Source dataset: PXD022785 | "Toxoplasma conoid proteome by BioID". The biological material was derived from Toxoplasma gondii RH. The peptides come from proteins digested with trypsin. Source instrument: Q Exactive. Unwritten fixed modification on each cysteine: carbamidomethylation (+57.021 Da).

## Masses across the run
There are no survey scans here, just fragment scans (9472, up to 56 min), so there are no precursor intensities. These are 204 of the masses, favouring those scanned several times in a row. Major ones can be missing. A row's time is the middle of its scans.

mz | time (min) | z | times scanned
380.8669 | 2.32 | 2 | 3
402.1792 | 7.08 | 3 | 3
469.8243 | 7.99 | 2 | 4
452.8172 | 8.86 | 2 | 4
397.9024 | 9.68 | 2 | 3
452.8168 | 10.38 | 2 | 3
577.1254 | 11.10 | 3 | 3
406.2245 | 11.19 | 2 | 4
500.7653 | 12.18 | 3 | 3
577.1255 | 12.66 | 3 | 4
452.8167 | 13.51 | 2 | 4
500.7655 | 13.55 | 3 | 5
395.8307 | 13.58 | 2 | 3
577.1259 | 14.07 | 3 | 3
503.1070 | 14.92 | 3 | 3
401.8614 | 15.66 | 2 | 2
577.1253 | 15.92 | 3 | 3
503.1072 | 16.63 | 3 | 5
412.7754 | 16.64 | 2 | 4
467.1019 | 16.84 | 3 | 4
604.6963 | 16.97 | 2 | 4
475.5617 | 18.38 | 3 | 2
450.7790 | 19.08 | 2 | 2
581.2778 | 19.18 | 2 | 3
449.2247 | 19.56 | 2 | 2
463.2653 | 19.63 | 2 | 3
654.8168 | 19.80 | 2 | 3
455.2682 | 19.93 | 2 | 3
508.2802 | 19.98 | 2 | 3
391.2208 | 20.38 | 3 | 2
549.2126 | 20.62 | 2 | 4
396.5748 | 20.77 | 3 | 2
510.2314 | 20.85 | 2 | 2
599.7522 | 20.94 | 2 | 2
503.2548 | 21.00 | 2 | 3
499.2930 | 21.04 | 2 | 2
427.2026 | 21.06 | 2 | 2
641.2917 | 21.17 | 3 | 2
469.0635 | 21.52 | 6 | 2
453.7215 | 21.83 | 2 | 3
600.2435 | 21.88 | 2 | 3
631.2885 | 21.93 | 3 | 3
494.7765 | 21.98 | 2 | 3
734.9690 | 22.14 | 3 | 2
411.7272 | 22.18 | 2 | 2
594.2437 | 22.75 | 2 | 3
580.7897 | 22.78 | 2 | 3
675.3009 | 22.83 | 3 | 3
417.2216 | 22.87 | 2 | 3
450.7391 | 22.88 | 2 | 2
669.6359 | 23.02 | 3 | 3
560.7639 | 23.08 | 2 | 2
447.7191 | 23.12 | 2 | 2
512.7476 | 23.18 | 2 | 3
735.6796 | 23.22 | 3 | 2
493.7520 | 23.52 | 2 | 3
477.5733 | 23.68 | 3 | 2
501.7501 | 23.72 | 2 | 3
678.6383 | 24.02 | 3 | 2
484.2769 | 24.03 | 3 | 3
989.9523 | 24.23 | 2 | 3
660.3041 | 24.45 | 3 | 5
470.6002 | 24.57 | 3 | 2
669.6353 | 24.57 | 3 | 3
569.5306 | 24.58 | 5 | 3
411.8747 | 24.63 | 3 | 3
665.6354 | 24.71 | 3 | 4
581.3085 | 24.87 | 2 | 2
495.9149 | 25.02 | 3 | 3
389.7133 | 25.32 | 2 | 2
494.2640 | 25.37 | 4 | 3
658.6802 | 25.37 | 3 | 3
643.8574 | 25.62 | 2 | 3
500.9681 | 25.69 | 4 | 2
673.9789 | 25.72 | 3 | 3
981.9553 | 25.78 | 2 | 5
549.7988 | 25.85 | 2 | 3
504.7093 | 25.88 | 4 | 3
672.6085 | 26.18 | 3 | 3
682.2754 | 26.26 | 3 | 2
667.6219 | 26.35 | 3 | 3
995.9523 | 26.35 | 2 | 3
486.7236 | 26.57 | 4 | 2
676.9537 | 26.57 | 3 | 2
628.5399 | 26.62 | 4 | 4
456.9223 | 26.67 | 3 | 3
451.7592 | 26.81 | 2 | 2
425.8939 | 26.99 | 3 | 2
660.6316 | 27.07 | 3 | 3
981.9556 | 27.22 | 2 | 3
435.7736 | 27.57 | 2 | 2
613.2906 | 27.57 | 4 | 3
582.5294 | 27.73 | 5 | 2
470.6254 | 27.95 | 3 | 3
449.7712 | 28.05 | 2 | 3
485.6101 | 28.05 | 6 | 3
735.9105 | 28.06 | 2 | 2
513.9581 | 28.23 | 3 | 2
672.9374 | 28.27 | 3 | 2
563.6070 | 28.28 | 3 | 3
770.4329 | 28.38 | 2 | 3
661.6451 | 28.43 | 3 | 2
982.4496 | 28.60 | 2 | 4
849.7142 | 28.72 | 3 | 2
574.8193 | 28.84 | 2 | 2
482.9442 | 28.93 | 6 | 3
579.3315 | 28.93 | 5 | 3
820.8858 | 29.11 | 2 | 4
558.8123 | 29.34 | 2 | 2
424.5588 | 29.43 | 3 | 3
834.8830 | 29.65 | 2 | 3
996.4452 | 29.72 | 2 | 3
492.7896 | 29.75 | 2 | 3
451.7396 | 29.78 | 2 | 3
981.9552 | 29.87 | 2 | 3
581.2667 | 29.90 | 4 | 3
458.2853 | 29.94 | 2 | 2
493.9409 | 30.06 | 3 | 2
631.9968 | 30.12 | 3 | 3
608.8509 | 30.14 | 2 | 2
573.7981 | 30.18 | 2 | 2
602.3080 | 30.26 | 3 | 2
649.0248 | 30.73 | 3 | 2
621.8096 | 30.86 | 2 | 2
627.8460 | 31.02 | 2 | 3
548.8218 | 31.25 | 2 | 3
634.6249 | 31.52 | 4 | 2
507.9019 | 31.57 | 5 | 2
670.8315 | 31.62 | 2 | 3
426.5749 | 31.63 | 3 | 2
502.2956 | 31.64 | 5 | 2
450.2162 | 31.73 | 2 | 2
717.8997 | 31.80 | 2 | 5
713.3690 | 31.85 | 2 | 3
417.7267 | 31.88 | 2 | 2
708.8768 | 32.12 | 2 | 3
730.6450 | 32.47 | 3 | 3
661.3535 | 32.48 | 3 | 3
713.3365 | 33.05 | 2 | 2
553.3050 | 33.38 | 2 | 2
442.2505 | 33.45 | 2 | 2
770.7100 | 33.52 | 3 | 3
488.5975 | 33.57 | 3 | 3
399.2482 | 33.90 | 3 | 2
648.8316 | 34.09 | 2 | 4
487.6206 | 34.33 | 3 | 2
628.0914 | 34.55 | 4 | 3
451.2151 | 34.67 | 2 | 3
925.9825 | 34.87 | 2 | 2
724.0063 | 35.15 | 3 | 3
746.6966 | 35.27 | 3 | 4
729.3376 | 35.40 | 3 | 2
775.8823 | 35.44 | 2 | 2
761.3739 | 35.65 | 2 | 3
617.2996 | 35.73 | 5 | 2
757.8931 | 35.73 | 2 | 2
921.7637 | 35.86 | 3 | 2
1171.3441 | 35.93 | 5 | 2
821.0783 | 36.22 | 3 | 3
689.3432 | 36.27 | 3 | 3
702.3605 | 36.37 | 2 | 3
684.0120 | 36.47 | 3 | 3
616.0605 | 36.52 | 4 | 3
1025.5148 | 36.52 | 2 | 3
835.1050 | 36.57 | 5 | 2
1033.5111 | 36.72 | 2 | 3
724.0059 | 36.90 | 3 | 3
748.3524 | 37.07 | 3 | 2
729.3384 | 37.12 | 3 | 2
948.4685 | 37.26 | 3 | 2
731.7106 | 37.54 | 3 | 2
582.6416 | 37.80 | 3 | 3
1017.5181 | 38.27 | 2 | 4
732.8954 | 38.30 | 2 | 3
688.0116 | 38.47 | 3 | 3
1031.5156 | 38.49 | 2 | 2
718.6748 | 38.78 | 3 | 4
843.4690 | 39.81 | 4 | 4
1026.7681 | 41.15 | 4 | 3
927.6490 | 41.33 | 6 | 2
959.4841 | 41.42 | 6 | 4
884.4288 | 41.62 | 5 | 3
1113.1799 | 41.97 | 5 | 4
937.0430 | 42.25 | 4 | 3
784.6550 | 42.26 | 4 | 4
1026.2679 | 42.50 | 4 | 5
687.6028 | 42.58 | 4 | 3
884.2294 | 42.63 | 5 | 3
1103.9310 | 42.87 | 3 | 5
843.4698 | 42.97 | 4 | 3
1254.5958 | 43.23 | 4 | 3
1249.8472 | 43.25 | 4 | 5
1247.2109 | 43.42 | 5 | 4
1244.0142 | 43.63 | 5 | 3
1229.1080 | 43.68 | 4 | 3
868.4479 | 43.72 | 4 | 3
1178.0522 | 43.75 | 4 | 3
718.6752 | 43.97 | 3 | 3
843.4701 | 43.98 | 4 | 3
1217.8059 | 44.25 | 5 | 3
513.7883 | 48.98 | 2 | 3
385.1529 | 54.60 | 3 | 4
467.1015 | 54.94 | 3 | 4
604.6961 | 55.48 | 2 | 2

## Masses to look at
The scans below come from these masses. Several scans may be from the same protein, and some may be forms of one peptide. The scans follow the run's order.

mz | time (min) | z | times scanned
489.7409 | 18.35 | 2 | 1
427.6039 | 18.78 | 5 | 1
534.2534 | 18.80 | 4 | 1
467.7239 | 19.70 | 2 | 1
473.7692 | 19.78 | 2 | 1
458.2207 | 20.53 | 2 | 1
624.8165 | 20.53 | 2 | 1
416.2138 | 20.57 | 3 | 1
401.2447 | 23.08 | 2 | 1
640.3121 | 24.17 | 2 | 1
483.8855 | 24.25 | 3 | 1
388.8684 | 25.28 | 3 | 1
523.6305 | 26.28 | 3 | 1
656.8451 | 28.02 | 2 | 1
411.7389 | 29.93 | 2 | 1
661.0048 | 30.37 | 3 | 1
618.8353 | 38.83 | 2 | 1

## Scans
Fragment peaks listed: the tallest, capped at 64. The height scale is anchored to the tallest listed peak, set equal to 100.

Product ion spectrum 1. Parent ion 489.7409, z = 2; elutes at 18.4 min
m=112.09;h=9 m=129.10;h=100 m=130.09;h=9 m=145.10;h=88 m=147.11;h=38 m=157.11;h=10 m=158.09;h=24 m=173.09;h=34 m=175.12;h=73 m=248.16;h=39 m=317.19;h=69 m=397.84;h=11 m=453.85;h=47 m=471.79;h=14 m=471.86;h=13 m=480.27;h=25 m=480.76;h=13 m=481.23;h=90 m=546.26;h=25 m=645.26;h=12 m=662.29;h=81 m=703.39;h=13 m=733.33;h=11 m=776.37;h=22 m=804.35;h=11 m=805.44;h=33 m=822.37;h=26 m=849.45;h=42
Sequence: RFENDAAR (98%)
Protein: AGC kinase (BN1205_066990, B9PMK9)
Fragment matches: 481.23 = parent-NH3^2 | 662.29 = b5 | 175.12 = y1 | 317.19 = y3 | 822.37 = y7 | 546.26 = y5 | 158.09 = y1-NH3 | 776.37 = a7 | 645.26 = b5-NH3 | 733.33 = b6 | 804.35 = b7 | 157.11 = y1-H2O | 112.09 = R-NH3 immonium

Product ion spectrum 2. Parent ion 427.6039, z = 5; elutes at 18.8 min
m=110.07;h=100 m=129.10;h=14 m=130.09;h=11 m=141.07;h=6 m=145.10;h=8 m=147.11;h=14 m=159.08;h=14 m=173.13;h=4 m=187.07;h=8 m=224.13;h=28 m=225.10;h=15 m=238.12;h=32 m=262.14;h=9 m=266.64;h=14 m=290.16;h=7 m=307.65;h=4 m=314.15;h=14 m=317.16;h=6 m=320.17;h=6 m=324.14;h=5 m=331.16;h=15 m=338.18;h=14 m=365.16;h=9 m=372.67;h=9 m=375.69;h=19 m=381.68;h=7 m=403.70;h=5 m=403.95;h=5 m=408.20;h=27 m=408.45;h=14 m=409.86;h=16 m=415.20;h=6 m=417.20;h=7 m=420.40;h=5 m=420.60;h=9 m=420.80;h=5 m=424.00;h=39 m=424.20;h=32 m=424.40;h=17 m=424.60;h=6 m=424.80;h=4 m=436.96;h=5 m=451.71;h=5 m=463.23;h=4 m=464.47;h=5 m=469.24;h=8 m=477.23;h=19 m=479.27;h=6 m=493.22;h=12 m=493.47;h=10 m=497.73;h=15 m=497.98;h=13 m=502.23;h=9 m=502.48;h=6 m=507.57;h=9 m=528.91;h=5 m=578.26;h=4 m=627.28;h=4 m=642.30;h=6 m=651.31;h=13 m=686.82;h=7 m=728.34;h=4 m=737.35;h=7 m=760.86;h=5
Sequence: HSIHGETASTIRDDHSQDK (99%)
Protein: Hexokinase (HXK, Q969A8)
Fragment matches: 110.07 = H immonium | 424.00 = parent-H2O^5 | 238.12 = b4^2 | 424.20 = parent-NH3^5 | 408.20 = b8-H2O^2 | 477.23 = y4 | 424.40 = parent-NH3^5 iso1 | 331.16 = b6^2 | 225.10 = b2 | 129.10 = y1-H2O | 159.08 = int(AS) | 266.64 = b5^2 | 338.18 = b3 | 147.11 = y1 | 651.31 = y11^2 | 130.09 = y1-NH3 | 507.57 = b14^3 | 365.16 = y6^2 | 502.23 = b10-H2O^2 | 372.67 = b7-H2O^2 | 262.14 = y2 | 469.24 = b13^3 | 187.07 = int(GE) | 686.82 = y12^2 | 417.20 = b8^2 | 737.35 = y13^2 | 381.68 = b7^2 | 424.60 = parent-NH3^5 iso2 | 141.07 = int(AS-H2O) | 320.17 = b3-H2O | 642.30 = y11-H2O^2 | 451.71 = b9-H2O^2 | 760.86 = b14^2 | 307.65 = y5^2 | 728.34 = y13-H2O^2 | 424.80 = parent-NH3^5 iso3

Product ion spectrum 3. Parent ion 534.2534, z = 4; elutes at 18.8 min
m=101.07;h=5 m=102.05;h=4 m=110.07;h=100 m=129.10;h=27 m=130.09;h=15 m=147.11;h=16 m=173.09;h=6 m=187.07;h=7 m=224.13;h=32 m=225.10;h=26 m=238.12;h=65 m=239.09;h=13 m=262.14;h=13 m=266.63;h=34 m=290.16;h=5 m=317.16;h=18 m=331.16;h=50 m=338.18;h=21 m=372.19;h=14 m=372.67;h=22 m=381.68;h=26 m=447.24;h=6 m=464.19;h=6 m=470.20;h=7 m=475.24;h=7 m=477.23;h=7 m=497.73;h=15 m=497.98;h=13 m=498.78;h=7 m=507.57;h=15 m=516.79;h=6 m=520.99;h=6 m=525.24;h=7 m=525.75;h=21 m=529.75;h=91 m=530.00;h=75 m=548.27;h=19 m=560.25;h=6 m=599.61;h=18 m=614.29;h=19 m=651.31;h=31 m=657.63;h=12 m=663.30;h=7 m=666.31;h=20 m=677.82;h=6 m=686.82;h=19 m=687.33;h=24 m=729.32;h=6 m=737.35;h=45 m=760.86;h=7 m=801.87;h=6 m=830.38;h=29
Same neutral mass as scan 2, at another charge and at about the same time. The peaks in common include scan 2's b14^2, b14^3, y1, y2, y4, y11^2, y12^2 and y13^2.
Sequence: HSIHGETASTIRDDHSQDK (99%)
Protein: Hexokinase (HXK, Q969A8)
Fragment matches: 110.07 = H immonium | 529.75 = parent-H2O^4 | 530.00 = parent-NH3^4 | 238.12 = b4^2 | 331.16 = b6^2 | 737.35 = y13^2 | 266.63 = b5^2 | 651.31 = y11^2 | 830.38 = y15^2 | 129.10 = y1-H2O | 225.10 = b2 | 381.68 = b7^2 | 687.33 = y12^2 iso1 | 372.67 = b7-H2O^2 | 338.18 = b3 | 666.31 = y18^3 | 686.82 = y12^2 | 614.29 = y5 | 599.61 = y16^3 | 147.11 = y1 | 130.09 = y1-NH3 | 507.57 = b14^3 | 372.19 = y3-H2O | 262.14 = y2 | 663.30 = b18^3 | 187.07 = int(GE) | 477.23 = y4 | 760.86 = b14^2 | 475.24 = b4 | 801.87 = y14^2 | 677.82 = y12-H2O^2 | 173.09 = int(TA) | 101.07 = Q immonium | 102.05 = E immonium

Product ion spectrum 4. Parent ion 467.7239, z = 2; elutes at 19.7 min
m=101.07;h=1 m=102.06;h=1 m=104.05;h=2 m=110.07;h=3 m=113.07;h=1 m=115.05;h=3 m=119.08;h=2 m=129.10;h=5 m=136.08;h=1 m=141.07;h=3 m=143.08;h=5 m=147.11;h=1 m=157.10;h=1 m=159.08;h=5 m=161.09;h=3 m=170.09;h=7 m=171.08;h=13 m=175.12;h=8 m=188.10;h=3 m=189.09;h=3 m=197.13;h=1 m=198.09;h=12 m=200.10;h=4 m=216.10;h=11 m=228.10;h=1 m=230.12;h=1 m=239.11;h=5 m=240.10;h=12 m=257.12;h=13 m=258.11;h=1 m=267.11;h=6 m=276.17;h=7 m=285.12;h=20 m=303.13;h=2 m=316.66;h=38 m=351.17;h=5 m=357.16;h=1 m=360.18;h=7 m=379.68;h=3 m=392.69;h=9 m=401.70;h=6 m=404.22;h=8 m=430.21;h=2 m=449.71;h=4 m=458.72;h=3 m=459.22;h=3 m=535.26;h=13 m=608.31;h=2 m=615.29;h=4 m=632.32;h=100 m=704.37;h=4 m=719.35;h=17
Sequence: GGTSPMQTR (99%)
Protein: Aminoalcoholphosphotransferase, putative (BN1205_076930, B6KB01)
Fragment matches: 632.32 = y5 | 316.66 = y5^2 | 285.12 = b4-H2O | 719.35 = y6 | 535.26 = y4 | 171.08 = int(TS-H2O) | 198.09 = b3-H2O | 216.10 = b3 | 404.22 = y3 | 175.12 = y1 | 360.18 = y6^2 | 276.17 = y2 | 401.70 = y7-H2O^2 | 159.08 = int(GT) | 351.17 = y6-H2O^2 | 615.29 = y5-NH3 | 115.05 = b2 | 459.22 = parent-H2O^2 iso1 | 189.09 = int(TS) | 458.72 = parent-H2O^2 | 141.07 = int(GT-H2O) | 161.09 = int(TS-CO) | 188.10 = a3 | 303.13 = b4 | 104.05 = M immonium | 430.21 = y8-H2O^2 | 357.16 = int(PMQ) | 230.12 = int(QT) | 101.07 = Q immonium

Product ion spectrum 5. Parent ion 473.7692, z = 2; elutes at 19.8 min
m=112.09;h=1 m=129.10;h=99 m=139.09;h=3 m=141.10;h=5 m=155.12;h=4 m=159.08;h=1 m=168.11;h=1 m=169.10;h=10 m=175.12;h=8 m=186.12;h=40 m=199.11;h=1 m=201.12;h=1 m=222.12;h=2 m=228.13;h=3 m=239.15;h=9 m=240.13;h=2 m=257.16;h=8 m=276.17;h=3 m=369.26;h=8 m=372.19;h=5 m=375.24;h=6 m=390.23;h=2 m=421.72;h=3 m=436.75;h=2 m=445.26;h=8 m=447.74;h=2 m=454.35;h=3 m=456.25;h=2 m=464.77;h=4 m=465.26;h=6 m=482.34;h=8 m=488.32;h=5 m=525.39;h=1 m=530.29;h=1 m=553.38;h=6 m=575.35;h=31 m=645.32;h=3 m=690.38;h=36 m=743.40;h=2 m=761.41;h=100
Sequence: GKADSLVTR (99%)
Protein: rRNA 2'-O-methyltransferase fibrillarin (BN1205_095540, B6K8L1)
Fragment matches: 761.41 = y7 | 186.12 = b2 | 690.38 = y6 | 575.35 = y5 | 169.10 = b2-NH3 | 239.15 = b3-H2O | 175.12 = y1 | 257.16 = b3 | 445.26 = y8^2 | 375.24 = y3 | 465.26 = parent-NH3^2 | 488.32 = y4 | 372.19 = b4 | 276.17 = y2 | 743.40 = y7-H2O | 436.75 = y8-NH3^2 | 240.13 = b3-NH3 | 168.11 = b2-H2O | 112.09 = R-NH3 immonium | 201.12 = int(SL)

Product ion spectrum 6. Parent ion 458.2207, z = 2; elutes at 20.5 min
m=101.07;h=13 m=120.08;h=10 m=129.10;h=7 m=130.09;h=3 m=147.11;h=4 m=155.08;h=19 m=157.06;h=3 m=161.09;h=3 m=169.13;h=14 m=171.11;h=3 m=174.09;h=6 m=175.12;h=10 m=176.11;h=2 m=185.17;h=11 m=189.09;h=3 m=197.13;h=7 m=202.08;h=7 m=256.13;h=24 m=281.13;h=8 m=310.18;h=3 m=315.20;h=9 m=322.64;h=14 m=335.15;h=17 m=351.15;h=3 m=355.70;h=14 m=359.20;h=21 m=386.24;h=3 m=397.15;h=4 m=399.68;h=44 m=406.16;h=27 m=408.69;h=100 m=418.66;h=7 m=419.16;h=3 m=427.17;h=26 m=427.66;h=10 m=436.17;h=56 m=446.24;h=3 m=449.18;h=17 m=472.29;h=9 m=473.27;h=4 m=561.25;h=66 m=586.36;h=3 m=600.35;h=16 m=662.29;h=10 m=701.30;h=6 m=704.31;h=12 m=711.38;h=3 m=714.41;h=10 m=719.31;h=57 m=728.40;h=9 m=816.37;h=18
Sequence: VPGTPECR (99%)
Protein: Hexokinase (HXK, Q969A8)
Fragment matches: 408.69 = y7^2 | 561.25 = y4 | 719.31 = y6 | 399.68 = y7-H2O^2 | 256.13 = int(PGT) | 155.08 = int(PG) | 816.37 = y7 | 335.15 = y2 | 169.13 = a2 | 322.64 = y5-H2O^2 | 175.12 = y1 | 662.29 = y5 | 281.13 = y4^2 | 197.13 = b2 | 701.30 = y6-H2O | 351.15 = y6-H2O^2
Further peaks fit a co-eluting peptide: TSQQLPSR (2+), giving 189.09 = b2 | 359.20 = y3 | 472.29 = y4 | 600.35 = y5 | 728.40 = y6

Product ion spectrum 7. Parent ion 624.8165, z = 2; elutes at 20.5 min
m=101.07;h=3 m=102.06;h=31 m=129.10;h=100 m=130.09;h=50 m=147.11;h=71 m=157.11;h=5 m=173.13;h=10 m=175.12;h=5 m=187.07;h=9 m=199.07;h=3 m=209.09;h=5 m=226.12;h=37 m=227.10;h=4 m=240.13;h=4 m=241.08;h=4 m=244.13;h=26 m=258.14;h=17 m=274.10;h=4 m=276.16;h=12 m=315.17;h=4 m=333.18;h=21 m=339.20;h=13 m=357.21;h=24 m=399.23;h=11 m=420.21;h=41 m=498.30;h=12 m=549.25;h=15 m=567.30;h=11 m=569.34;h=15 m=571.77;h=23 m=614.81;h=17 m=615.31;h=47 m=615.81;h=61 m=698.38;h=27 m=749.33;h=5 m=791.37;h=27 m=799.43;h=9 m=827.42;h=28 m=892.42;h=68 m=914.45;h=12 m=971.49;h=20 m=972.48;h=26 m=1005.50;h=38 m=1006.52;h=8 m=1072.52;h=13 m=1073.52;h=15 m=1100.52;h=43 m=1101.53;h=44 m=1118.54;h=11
Sequence: RLEVAEESGEK at M+2 (90%)
Protein: rRNA 2'-O-methyltransferase fibrillarin (BN1205_095540, B6K8L1)
Fragment matches: 129.10 = y1-H2O | 147.11 = y1 | 615.81 = parent-NH3^2 iso1 | 130.09 = y1-NH3 | 615.31 = parent-NH3^2 | 1101.53 = b10 iso1 | 1100.52 = b10 | 420.21 = y4 | 102.06 = E immonium | 827.42 = b7 | 698.38 = b6 | 333.18 = y3 | 971.49 = b9 | 258.14 = y2-H2O | 614.81 = parent-H2O^2 | 569.34 = b5 | 1073.52 = y10-H2O iso1 | 549.25 = y5 | 1072.52 = y10-H2O | 276.16 = y2 | 914.45 = b8 | 498.30 = b4 | 399.23 = b3 | 187.07 = int(GE) | 799.43 = a7 | 749.33 = y7 | 274.10 = int(ESG) | 315.17 = y3-H2O

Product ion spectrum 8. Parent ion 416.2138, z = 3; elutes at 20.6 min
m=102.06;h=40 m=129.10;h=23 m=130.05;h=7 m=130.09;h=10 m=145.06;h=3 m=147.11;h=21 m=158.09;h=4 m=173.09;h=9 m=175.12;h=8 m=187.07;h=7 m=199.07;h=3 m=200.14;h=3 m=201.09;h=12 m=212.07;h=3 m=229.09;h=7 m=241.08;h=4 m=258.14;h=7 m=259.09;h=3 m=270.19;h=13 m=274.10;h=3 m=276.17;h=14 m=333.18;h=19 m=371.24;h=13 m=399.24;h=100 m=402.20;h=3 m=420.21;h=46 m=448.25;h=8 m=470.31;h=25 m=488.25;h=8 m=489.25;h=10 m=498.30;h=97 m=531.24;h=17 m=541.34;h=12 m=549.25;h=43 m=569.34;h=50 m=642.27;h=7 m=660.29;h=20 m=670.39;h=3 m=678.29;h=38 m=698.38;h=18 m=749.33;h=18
Sequence: RLEVAEESGEK (99%)
Protein: rRNA 2'-O-methyltransferase fibrillarin (BN1205_095540, B6K8L1)
Fragment matches: 399.24 = b3 | 498.30 = b4 | 569.34 = b5 | 420.21 = y4 | 549.25 = y5 | 102.06 = E immonium | 678.29 = y6 | 470.31 = a4 | 129.10 = y1-H2O | 147.11 = y1 | 660.29 = y6-H2O | 333.18 = y3 | 749.33 = y7 | 698.38 = b6 | 531.24 = y5-H2O | 276.17 = b5-H2O^2 | 371.24 = a3 | 270.19 = b2 | 201.09 = int(AE) | 541.34 = a5 | 130.09 = y1-NH3 | 173.09 = int(AE-CO) | 258.14 = y2-H2O | 187.07 = int(GE) | 241.08 = int(EE-H2O) | 670.39 = a6 | 402.20 = y4-H2O | 145.06 = int(SG) | 259.09 = int(EE) | 274.10 = int(ESG)

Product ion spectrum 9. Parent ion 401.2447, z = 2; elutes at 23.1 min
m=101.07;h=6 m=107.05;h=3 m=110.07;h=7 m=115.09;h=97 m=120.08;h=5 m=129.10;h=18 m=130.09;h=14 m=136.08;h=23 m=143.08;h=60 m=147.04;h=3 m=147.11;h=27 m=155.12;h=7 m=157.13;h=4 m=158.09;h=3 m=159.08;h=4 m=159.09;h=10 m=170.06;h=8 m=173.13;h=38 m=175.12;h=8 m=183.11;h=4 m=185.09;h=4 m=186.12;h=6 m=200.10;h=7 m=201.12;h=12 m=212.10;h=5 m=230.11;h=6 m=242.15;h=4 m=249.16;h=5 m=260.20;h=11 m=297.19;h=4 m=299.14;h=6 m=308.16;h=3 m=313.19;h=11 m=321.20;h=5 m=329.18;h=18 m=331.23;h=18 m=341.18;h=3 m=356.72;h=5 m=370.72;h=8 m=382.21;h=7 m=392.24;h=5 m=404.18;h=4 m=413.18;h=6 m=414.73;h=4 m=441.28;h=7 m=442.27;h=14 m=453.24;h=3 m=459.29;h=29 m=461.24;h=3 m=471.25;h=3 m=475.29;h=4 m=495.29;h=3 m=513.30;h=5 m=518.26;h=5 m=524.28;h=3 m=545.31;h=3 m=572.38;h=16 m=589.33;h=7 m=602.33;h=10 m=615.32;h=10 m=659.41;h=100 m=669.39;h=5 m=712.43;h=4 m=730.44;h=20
Sequence: AASIQAIK (99%)
Protein: Hexokinase (HXK, Q969A8)
Fragment matches: 659.41 = y6 | 115.09 = a2 | 143.08 = b2 | 173.13 = int(SI-CO) | 459.29 = y4 | 147.11 = y1 | 730.44 = y7 | 329.18 = int(SIQ) | 129.10 = y1-H2O | 331.23 = y3 | 572.38 = y5 | 442.27 = y4-NH3 | 130.09 = y1-NH3 | 201.12 = int(SI) | 313.19 = int(IQA) | 260.20 = y2 | 200.10 = int(QA) | 441.28 = y4-H2O | 230.11 = b3 | 101.07 = Q immonium | 356.72 = y7-H2O^2 | 392.24 = parent-H2O^2 | 321.20 = y6-H2O^2 | 212.10 = b3-H2O | 242.15 = int(IQ) | 712.43 = y7-H2O | 183.11 = int(SI-H2O) | 159.08 = int(AS) | 453.24 = b5-H2O | 471.25 = b5 | 524.28 = b6-H2O

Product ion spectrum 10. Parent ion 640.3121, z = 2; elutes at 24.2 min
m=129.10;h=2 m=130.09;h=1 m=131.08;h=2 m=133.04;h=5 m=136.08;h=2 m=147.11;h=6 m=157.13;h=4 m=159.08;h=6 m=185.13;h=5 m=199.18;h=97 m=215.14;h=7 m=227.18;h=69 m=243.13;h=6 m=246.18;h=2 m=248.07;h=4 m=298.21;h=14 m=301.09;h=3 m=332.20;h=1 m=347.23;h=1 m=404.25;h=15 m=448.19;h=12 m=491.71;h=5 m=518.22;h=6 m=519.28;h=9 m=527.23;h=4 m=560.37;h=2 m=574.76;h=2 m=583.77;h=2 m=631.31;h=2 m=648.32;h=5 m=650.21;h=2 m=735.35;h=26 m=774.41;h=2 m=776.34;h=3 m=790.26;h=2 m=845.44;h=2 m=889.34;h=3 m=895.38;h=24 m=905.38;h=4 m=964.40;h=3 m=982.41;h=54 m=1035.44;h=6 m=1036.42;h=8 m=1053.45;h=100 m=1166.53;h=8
Sequence: LLASCSEDGTVK (99%)
Protein: Sec 13, putative (BN1205_047720, B9PUT7)
Fragment matches: 1053.45 = y10 | 199.18 = a2 | 227.18 = b2 | 982.41 = y9 | 735.35 = y7 | 895.38 = y8 | 404.25 = y4 | 298.21 = b3 | 448.19 = y8^2 | 519.28 = y5 | 1166.53 = y11 | 1036.42 = y10-NH3 | 1035.44 = y10-H2O | 159.08 = int(AS) | 518.22 = y10-H2O^2 | 147.11 = y1 | 133.04 = C(cam) immonium | 648.32 = y6 | 491.71 = y9^2 | 185.13 = int(LA) | 157.13 = int(LA-CO) | 248.07 = int(SC) | 527.23 = y10^2 | 964.40 = y9-H2O | 246.18 = y2 | 574.76 = y11-H2O^2 | 129.10 = y1-H2O | 583.77 = y11^2 | 131.08 = int(AS-CO) | 631.31 = parent-H2O^2 | 347.23 = y3 | 130.09 = y1-NH3

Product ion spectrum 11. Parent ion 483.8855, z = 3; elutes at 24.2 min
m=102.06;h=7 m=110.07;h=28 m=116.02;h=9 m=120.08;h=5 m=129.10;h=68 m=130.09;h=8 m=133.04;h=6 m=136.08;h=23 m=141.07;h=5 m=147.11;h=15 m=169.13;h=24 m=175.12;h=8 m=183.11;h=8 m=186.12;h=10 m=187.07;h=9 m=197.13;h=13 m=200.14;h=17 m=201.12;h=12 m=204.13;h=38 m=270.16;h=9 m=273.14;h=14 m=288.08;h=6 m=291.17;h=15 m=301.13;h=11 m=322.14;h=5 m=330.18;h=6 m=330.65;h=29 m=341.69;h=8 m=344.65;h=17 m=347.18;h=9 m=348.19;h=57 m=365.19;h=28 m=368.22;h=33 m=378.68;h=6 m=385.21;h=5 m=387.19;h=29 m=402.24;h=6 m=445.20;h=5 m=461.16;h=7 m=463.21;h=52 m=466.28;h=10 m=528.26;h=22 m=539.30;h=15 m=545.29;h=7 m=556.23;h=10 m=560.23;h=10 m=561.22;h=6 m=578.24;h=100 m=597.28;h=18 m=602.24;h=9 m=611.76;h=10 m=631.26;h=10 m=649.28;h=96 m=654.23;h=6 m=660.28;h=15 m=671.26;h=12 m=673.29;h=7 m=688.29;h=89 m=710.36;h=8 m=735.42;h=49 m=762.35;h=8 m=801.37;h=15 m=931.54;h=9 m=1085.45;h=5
Sequence: NIHYCIADDGSGK (99%)
Protein: Hexokinase (HXK, Q969A8)
Fragment matches: 578.24 = y6 | 649.28 = y7 | 688.29 = b5 | 129.10 = y1-H2O | 348.19 = y4 | 463.21 = y5 | 204.13 = y2 | 365.19 = b3 | 110.07 = H immonium | 136.08 = Y immonium | 528.26 = b4 | 200.14 = a2 | 344.65 = b5^2 | 291.17 = y3 | 147.11 = y1 | 801.37 = b6 | 671.26 = b5-NH3 | 301.13 = int(HY) | 186.12 = y2-H2O | 560.23 = y6-H2O | 631.26 = y7-H2O | 611.76 = y11^2 | 347.18 = b3-H2O | 187.07 = int(AD) | 762.35 = y8 | 130.09 = y1-NH3 | 461.16 = int(HYC) | 330.18 = y4-H2O | 133.04 = C(cam) immonium | 288.08 = int(DDG) | 1085.45 = y10 | 445.20 = y5-H2O
Further peaks fit a co-eluting peptide: YKEVPVPVHVQR (3+), giving 175.12 = y1 | 402.24 = y3 | 539.30 = y4 | 735.42 = y6 | 931.54 = y8

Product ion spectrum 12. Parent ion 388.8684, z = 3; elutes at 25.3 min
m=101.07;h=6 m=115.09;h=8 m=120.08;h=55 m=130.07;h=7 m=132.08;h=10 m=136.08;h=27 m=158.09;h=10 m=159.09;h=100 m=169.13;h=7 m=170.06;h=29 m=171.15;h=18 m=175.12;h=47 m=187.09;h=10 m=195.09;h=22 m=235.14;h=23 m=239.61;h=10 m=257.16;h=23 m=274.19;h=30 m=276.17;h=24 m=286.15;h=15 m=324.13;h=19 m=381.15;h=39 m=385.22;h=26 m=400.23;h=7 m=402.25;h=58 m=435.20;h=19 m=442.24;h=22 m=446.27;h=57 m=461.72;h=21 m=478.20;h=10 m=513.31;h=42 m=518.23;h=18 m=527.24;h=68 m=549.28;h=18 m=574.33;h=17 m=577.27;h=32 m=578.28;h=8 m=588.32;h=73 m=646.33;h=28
Sequence: GHEGPVWQVR (99%)
Protein: Sec 13, putative (BN1205_047720, B9PUT7)
Fragment matches: 159.09 = W immonium | 588.32 = y4 | 402.25 = y3 | 175.12 = y1 | 381.15 = b4 | 577.27 = b6 | 274.19 = y2 | 385.22 = y3-NH3 | 257.16 = y2-NH3 | 195.09 = b2 | 324.13 = b3 | 549.28 = a6 | 286.15 = y4-NH3^2 | 478.20 = b5 | 158.09 = y1-NH3 | 239.61 = b5^2 | 101.07 = Q immonium
Further peaks fit a co-eluting peptide: VRDAFGAGLTR (3+), giving 276.17 = y2 | 442.24 = b4 | 446.27 = y4 | 574.33 = y6 | 646.33 = b6

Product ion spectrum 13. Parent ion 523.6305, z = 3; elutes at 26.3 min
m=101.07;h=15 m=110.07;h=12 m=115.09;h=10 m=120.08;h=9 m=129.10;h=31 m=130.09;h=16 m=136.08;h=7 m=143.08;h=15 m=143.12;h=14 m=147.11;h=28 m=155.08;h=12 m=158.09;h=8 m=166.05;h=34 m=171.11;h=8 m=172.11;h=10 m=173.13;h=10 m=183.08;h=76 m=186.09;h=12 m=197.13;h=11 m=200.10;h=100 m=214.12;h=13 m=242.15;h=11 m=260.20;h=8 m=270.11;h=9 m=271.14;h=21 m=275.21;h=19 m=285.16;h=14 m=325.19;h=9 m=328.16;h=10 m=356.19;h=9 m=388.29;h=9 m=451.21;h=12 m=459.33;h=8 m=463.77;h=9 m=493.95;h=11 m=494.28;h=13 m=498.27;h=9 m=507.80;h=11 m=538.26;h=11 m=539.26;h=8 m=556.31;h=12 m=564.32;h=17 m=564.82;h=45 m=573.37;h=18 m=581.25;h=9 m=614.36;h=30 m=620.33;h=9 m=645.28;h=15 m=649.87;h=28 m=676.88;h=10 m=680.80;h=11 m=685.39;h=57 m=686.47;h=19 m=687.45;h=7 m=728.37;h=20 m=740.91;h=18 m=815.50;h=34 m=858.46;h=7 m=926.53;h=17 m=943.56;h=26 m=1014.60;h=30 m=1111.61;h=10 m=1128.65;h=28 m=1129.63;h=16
Sequence: AQAAVNAQELNALKK (99%)
Protein: Aminoalcoholphosphotransferase, putative (BN1205_076930, B6KB01)
Fragment matches: 200.10 = b2 | 183.08 = b2-NH3 | 685.39 = y13^2 | 564.82 = y10^2 | 815.50 = y7 | 129.10 = y1-H2O | 1014.60 = y9 | 614.36 = y11^2 | 649.87 = y12^2 | 1128.65 = y10 | 147.11 = y1 | 943.56 = y8 | 271.14 = b3 | 275.21 = y2 | 573.37 = y5 | 740.91 = y14-NH3^2 | 926.53 = y8-NH3 | 130.09 = y1-NH3 | 143.08 = int(AA) | 101.07 = Q immonium | 143.12 = int(AV-CO) | 285.16 = int(AVN) | 214.12 = int(VN) | 186.09 = int(NA) | 556.31 = y10-NH3^2 | 538.26 = b6-NH3 | 242.15 = int(AAV) | 507.80 = y9^2 | 1111.61 = y10-NH3 | 172.11 = a2 | 115.09 = int(AA-CO) | 676.88 = y13-NH3^2 | 356.19 = int(AAVN) | 463.77 = y8-NH3^2 | 388.29 = y3 | 459.33 = y4 | 158.09 = int(NA-CO) | 171.11 = int(AV)

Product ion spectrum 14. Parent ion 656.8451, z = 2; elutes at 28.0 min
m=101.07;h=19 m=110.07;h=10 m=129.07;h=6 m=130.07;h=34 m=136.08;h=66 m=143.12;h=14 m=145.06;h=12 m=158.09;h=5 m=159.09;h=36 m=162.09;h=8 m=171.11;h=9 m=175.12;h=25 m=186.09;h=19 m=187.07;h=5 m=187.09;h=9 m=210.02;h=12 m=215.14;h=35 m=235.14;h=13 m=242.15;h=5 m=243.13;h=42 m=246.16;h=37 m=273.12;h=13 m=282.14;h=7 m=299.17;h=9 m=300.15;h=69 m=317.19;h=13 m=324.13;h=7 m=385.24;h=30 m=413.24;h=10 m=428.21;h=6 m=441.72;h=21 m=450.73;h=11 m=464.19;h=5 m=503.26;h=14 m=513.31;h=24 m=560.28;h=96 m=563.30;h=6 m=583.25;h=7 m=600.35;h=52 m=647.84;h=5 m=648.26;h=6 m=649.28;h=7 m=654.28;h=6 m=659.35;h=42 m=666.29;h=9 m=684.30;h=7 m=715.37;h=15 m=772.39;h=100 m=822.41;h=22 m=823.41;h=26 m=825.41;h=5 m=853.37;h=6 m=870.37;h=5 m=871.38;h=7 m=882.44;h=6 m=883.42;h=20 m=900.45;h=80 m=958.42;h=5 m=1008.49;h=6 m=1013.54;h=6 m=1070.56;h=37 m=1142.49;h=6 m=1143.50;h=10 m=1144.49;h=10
Sequence: LEGLQGDSPVAAR (99%)
Protein: Aminoalcoholphosphotransferase, putative (BN1205_076930, B6KB01)
Fragment matches: 772.39 = y8 | 900.45 = y9 | 300.15 = b3 | 600.35 = y6 | 243.13 = b2 | 1070.56 = y11 | 246.16 = y2 | 215.14 = a2 | 385.24 = a4 | 175.12 = y1 | 513.31 = y5 | 441.72 = y9-H2O^2 | 883.42 = y9-NH3 | 101.07 = Q immonium | 186.09 = int(QG) | 715.37 = y7 | 143.12 = int(GL-CO) | 317.19 = y3 | 450.73 = y9^2 | 413.24 = b4 | 299.17 = int(GLQ) | 171.11 = int(GL) | 282.14 = b3-H2O | 882.44 = y9-H2O | 1013.54 = y10 | 428.21 = int(EGLQ) | 187.07 = int(EG) | 158.09 = y1-NH3 | 647.84 = parent-H2O^2 | 242.15 = int(LQ)

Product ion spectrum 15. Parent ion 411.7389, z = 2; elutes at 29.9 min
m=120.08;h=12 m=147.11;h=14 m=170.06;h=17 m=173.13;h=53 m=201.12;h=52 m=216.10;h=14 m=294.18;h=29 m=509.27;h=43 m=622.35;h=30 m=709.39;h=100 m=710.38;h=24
Sequence: ISLSQFK (99%)
Protein: Peroxiredoxin (BN1205_006520, A0A0F7V741)
Fragment matches: 709.39 = y6 | 173.13 = a2 | 201.12 = b2 | 509.27 = y4 | 622.35 = y5 | 294.18 = y2 | 147.11 = y1 | 216.10 = int(SQ) | 120.08 = F immonium

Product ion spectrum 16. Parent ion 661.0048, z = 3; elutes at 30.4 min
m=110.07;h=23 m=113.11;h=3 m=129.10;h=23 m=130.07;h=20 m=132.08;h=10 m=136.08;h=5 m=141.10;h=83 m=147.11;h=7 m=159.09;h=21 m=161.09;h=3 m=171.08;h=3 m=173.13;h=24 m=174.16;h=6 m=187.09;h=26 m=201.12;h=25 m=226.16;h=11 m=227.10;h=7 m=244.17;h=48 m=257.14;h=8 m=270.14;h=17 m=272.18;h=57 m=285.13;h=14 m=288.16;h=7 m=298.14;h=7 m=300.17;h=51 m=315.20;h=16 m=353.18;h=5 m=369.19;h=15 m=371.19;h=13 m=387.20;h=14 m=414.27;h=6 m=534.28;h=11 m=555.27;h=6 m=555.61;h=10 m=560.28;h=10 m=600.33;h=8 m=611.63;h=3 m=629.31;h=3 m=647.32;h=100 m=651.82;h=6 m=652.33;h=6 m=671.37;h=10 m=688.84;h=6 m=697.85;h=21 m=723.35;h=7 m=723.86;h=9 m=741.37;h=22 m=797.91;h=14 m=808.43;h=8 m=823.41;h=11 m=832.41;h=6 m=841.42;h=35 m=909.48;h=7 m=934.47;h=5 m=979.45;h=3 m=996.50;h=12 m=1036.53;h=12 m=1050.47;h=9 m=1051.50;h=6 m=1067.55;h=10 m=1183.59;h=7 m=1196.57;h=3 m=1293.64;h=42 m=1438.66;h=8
Sequence: LWSLSTPEASTHAGEVAPK (99%)
Protein: Sec 13, putative (BN1205_047720, B9PUT7)
Fragment matches: 647.32 = y13^2 | 272.18 = a2 | 300.17 = b2 | 244.17 = y2 | 1293.64 = y13 | 841.42 = y17^2 | 201.12 = int(SL) | 173.13 = int(SL-CO) | 110.07 = H immonium | 129.10 = y1-H2O | 741.37 = y15^2 | 159.09 = W immonium | 697.85 = y14^2 | 270.14 = int(SLS-H2O) | 315.20 = y3 | 369.19 = b3-H2O | 797.91 = y16^2 | 387.20 = b3 | 996.50 = y10 | 534.28 = y11^2 | 226.16 = y2-H2O | 1067.55 = y11 | 671.37 = y7 | 808.43 = y8 | 600.33 = y6 | 909.48 = y9 | 147.11 = y1 | 227.10 = int(PE) | 298.14 = int(PEA) | 288.16 = int(SLS) | 832.41 = y17-H2O^2 | 688.84 = y14-H2O^2 | 414.27 = y4 | 934.47 = y18^2 | 1196.57 = y12

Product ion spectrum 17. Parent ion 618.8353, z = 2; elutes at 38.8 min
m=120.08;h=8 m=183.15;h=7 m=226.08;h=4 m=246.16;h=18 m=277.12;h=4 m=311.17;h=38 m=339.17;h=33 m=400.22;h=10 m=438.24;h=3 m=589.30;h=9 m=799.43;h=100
Sequence: (-17.03)-QNIVPIVEDAR (98%)
Protein: rRNA 2'-O-methyltransferase fibrillarin (BN1205_095540, B6K8L1)
Fragment matches: 799.43 = y7 | 311.17 = a3 | 339.17 = b3 | 246.16 = y2 | 400.22 = y7^2 | 589.30 = y5 | 226.08 = b2 | 438.24 = b4

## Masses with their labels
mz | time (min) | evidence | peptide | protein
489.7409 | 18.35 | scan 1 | RFENDAAR | AGC kinase (B9PMK9)
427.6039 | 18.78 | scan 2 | HSIHGETASTIRDDHSQDK | HXK
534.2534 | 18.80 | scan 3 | HSIHGETASTIRDDHSQDK | HXK
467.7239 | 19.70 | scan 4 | GGTSPMQTR | Aminoalcoholphosphotransferase, putative (B6KB01)
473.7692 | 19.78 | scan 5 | GKADSLVTR | rRNA 2'-O-methyltransferase fibrillarin (B6K8L1)
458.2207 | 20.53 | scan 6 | VPGTPECR | HXK
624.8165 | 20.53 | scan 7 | RLEVAEESGEK at M+2 | rRNA 2'-O-methyltransferase fibrillarin (B6K8L1)
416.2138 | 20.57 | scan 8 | RLEVAEESGEK | rRNA 2'-O-methyltransferase fibrillarin (B6K8L1)
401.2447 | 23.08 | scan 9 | AASIQAIK | HXK
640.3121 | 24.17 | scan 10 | LLASCSEDGTVK | Sec 13, putative (B9PUT7)
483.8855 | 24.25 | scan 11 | NIHYCIADDGSGK | HXK
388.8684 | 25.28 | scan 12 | GHEGPVWQVR | Sec 13, putative (B9PUT7)
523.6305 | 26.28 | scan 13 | AQAAVNAQELNALKK | Aminoalcoholphosphotransferase, putative (B6KB01)
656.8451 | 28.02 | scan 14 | LEGLQGDSPVAAR | Aminoalcoholphosphotransferase, putative (B6KB01)
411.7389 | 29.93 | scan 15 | ISLSQFK | Peroxiredoxin (A0A0F7V741)
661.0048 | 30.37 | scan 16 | LWSLSTPEASTHAGEVAPK | Sec 13, putative (B9PUT7)
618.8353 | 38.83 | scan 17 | (-17.03)-QNIVPIVEDAR | rRNA 2'-O-methyltransferase fibrillarin (B6K8L1)

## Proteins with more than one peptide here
- Scans 2, 3, 6, 9 and 11: 4 peptides of Hexokinase (HXK, Q969A8). These scans cover residues 240-247, 340-366 and 447-459 of its 468 residues.
- Scans 4, 13 and 14: 3 peptides of Aminoalcoholphosphotransferase, putative (BN1205_076930, B6KB01). These scans cover residues 427-448 and 451-465 of its 467 residues.
- Scans 5, 7, 8 and 17: 3 peptides of rRNA 2'-O-methyltransferase fibrillarin (BN1205_095540, B6K8L1). These scans cover residues 84-92, 105-115 and 192-202 of its 304 residues.
- Scans 10, 12 and 16: 3 peptides of Sec 13, putative (BN1205_047720, B9PUT7). These scans cover residues 41-59, 69-78 and 269-280 of its 654 residues.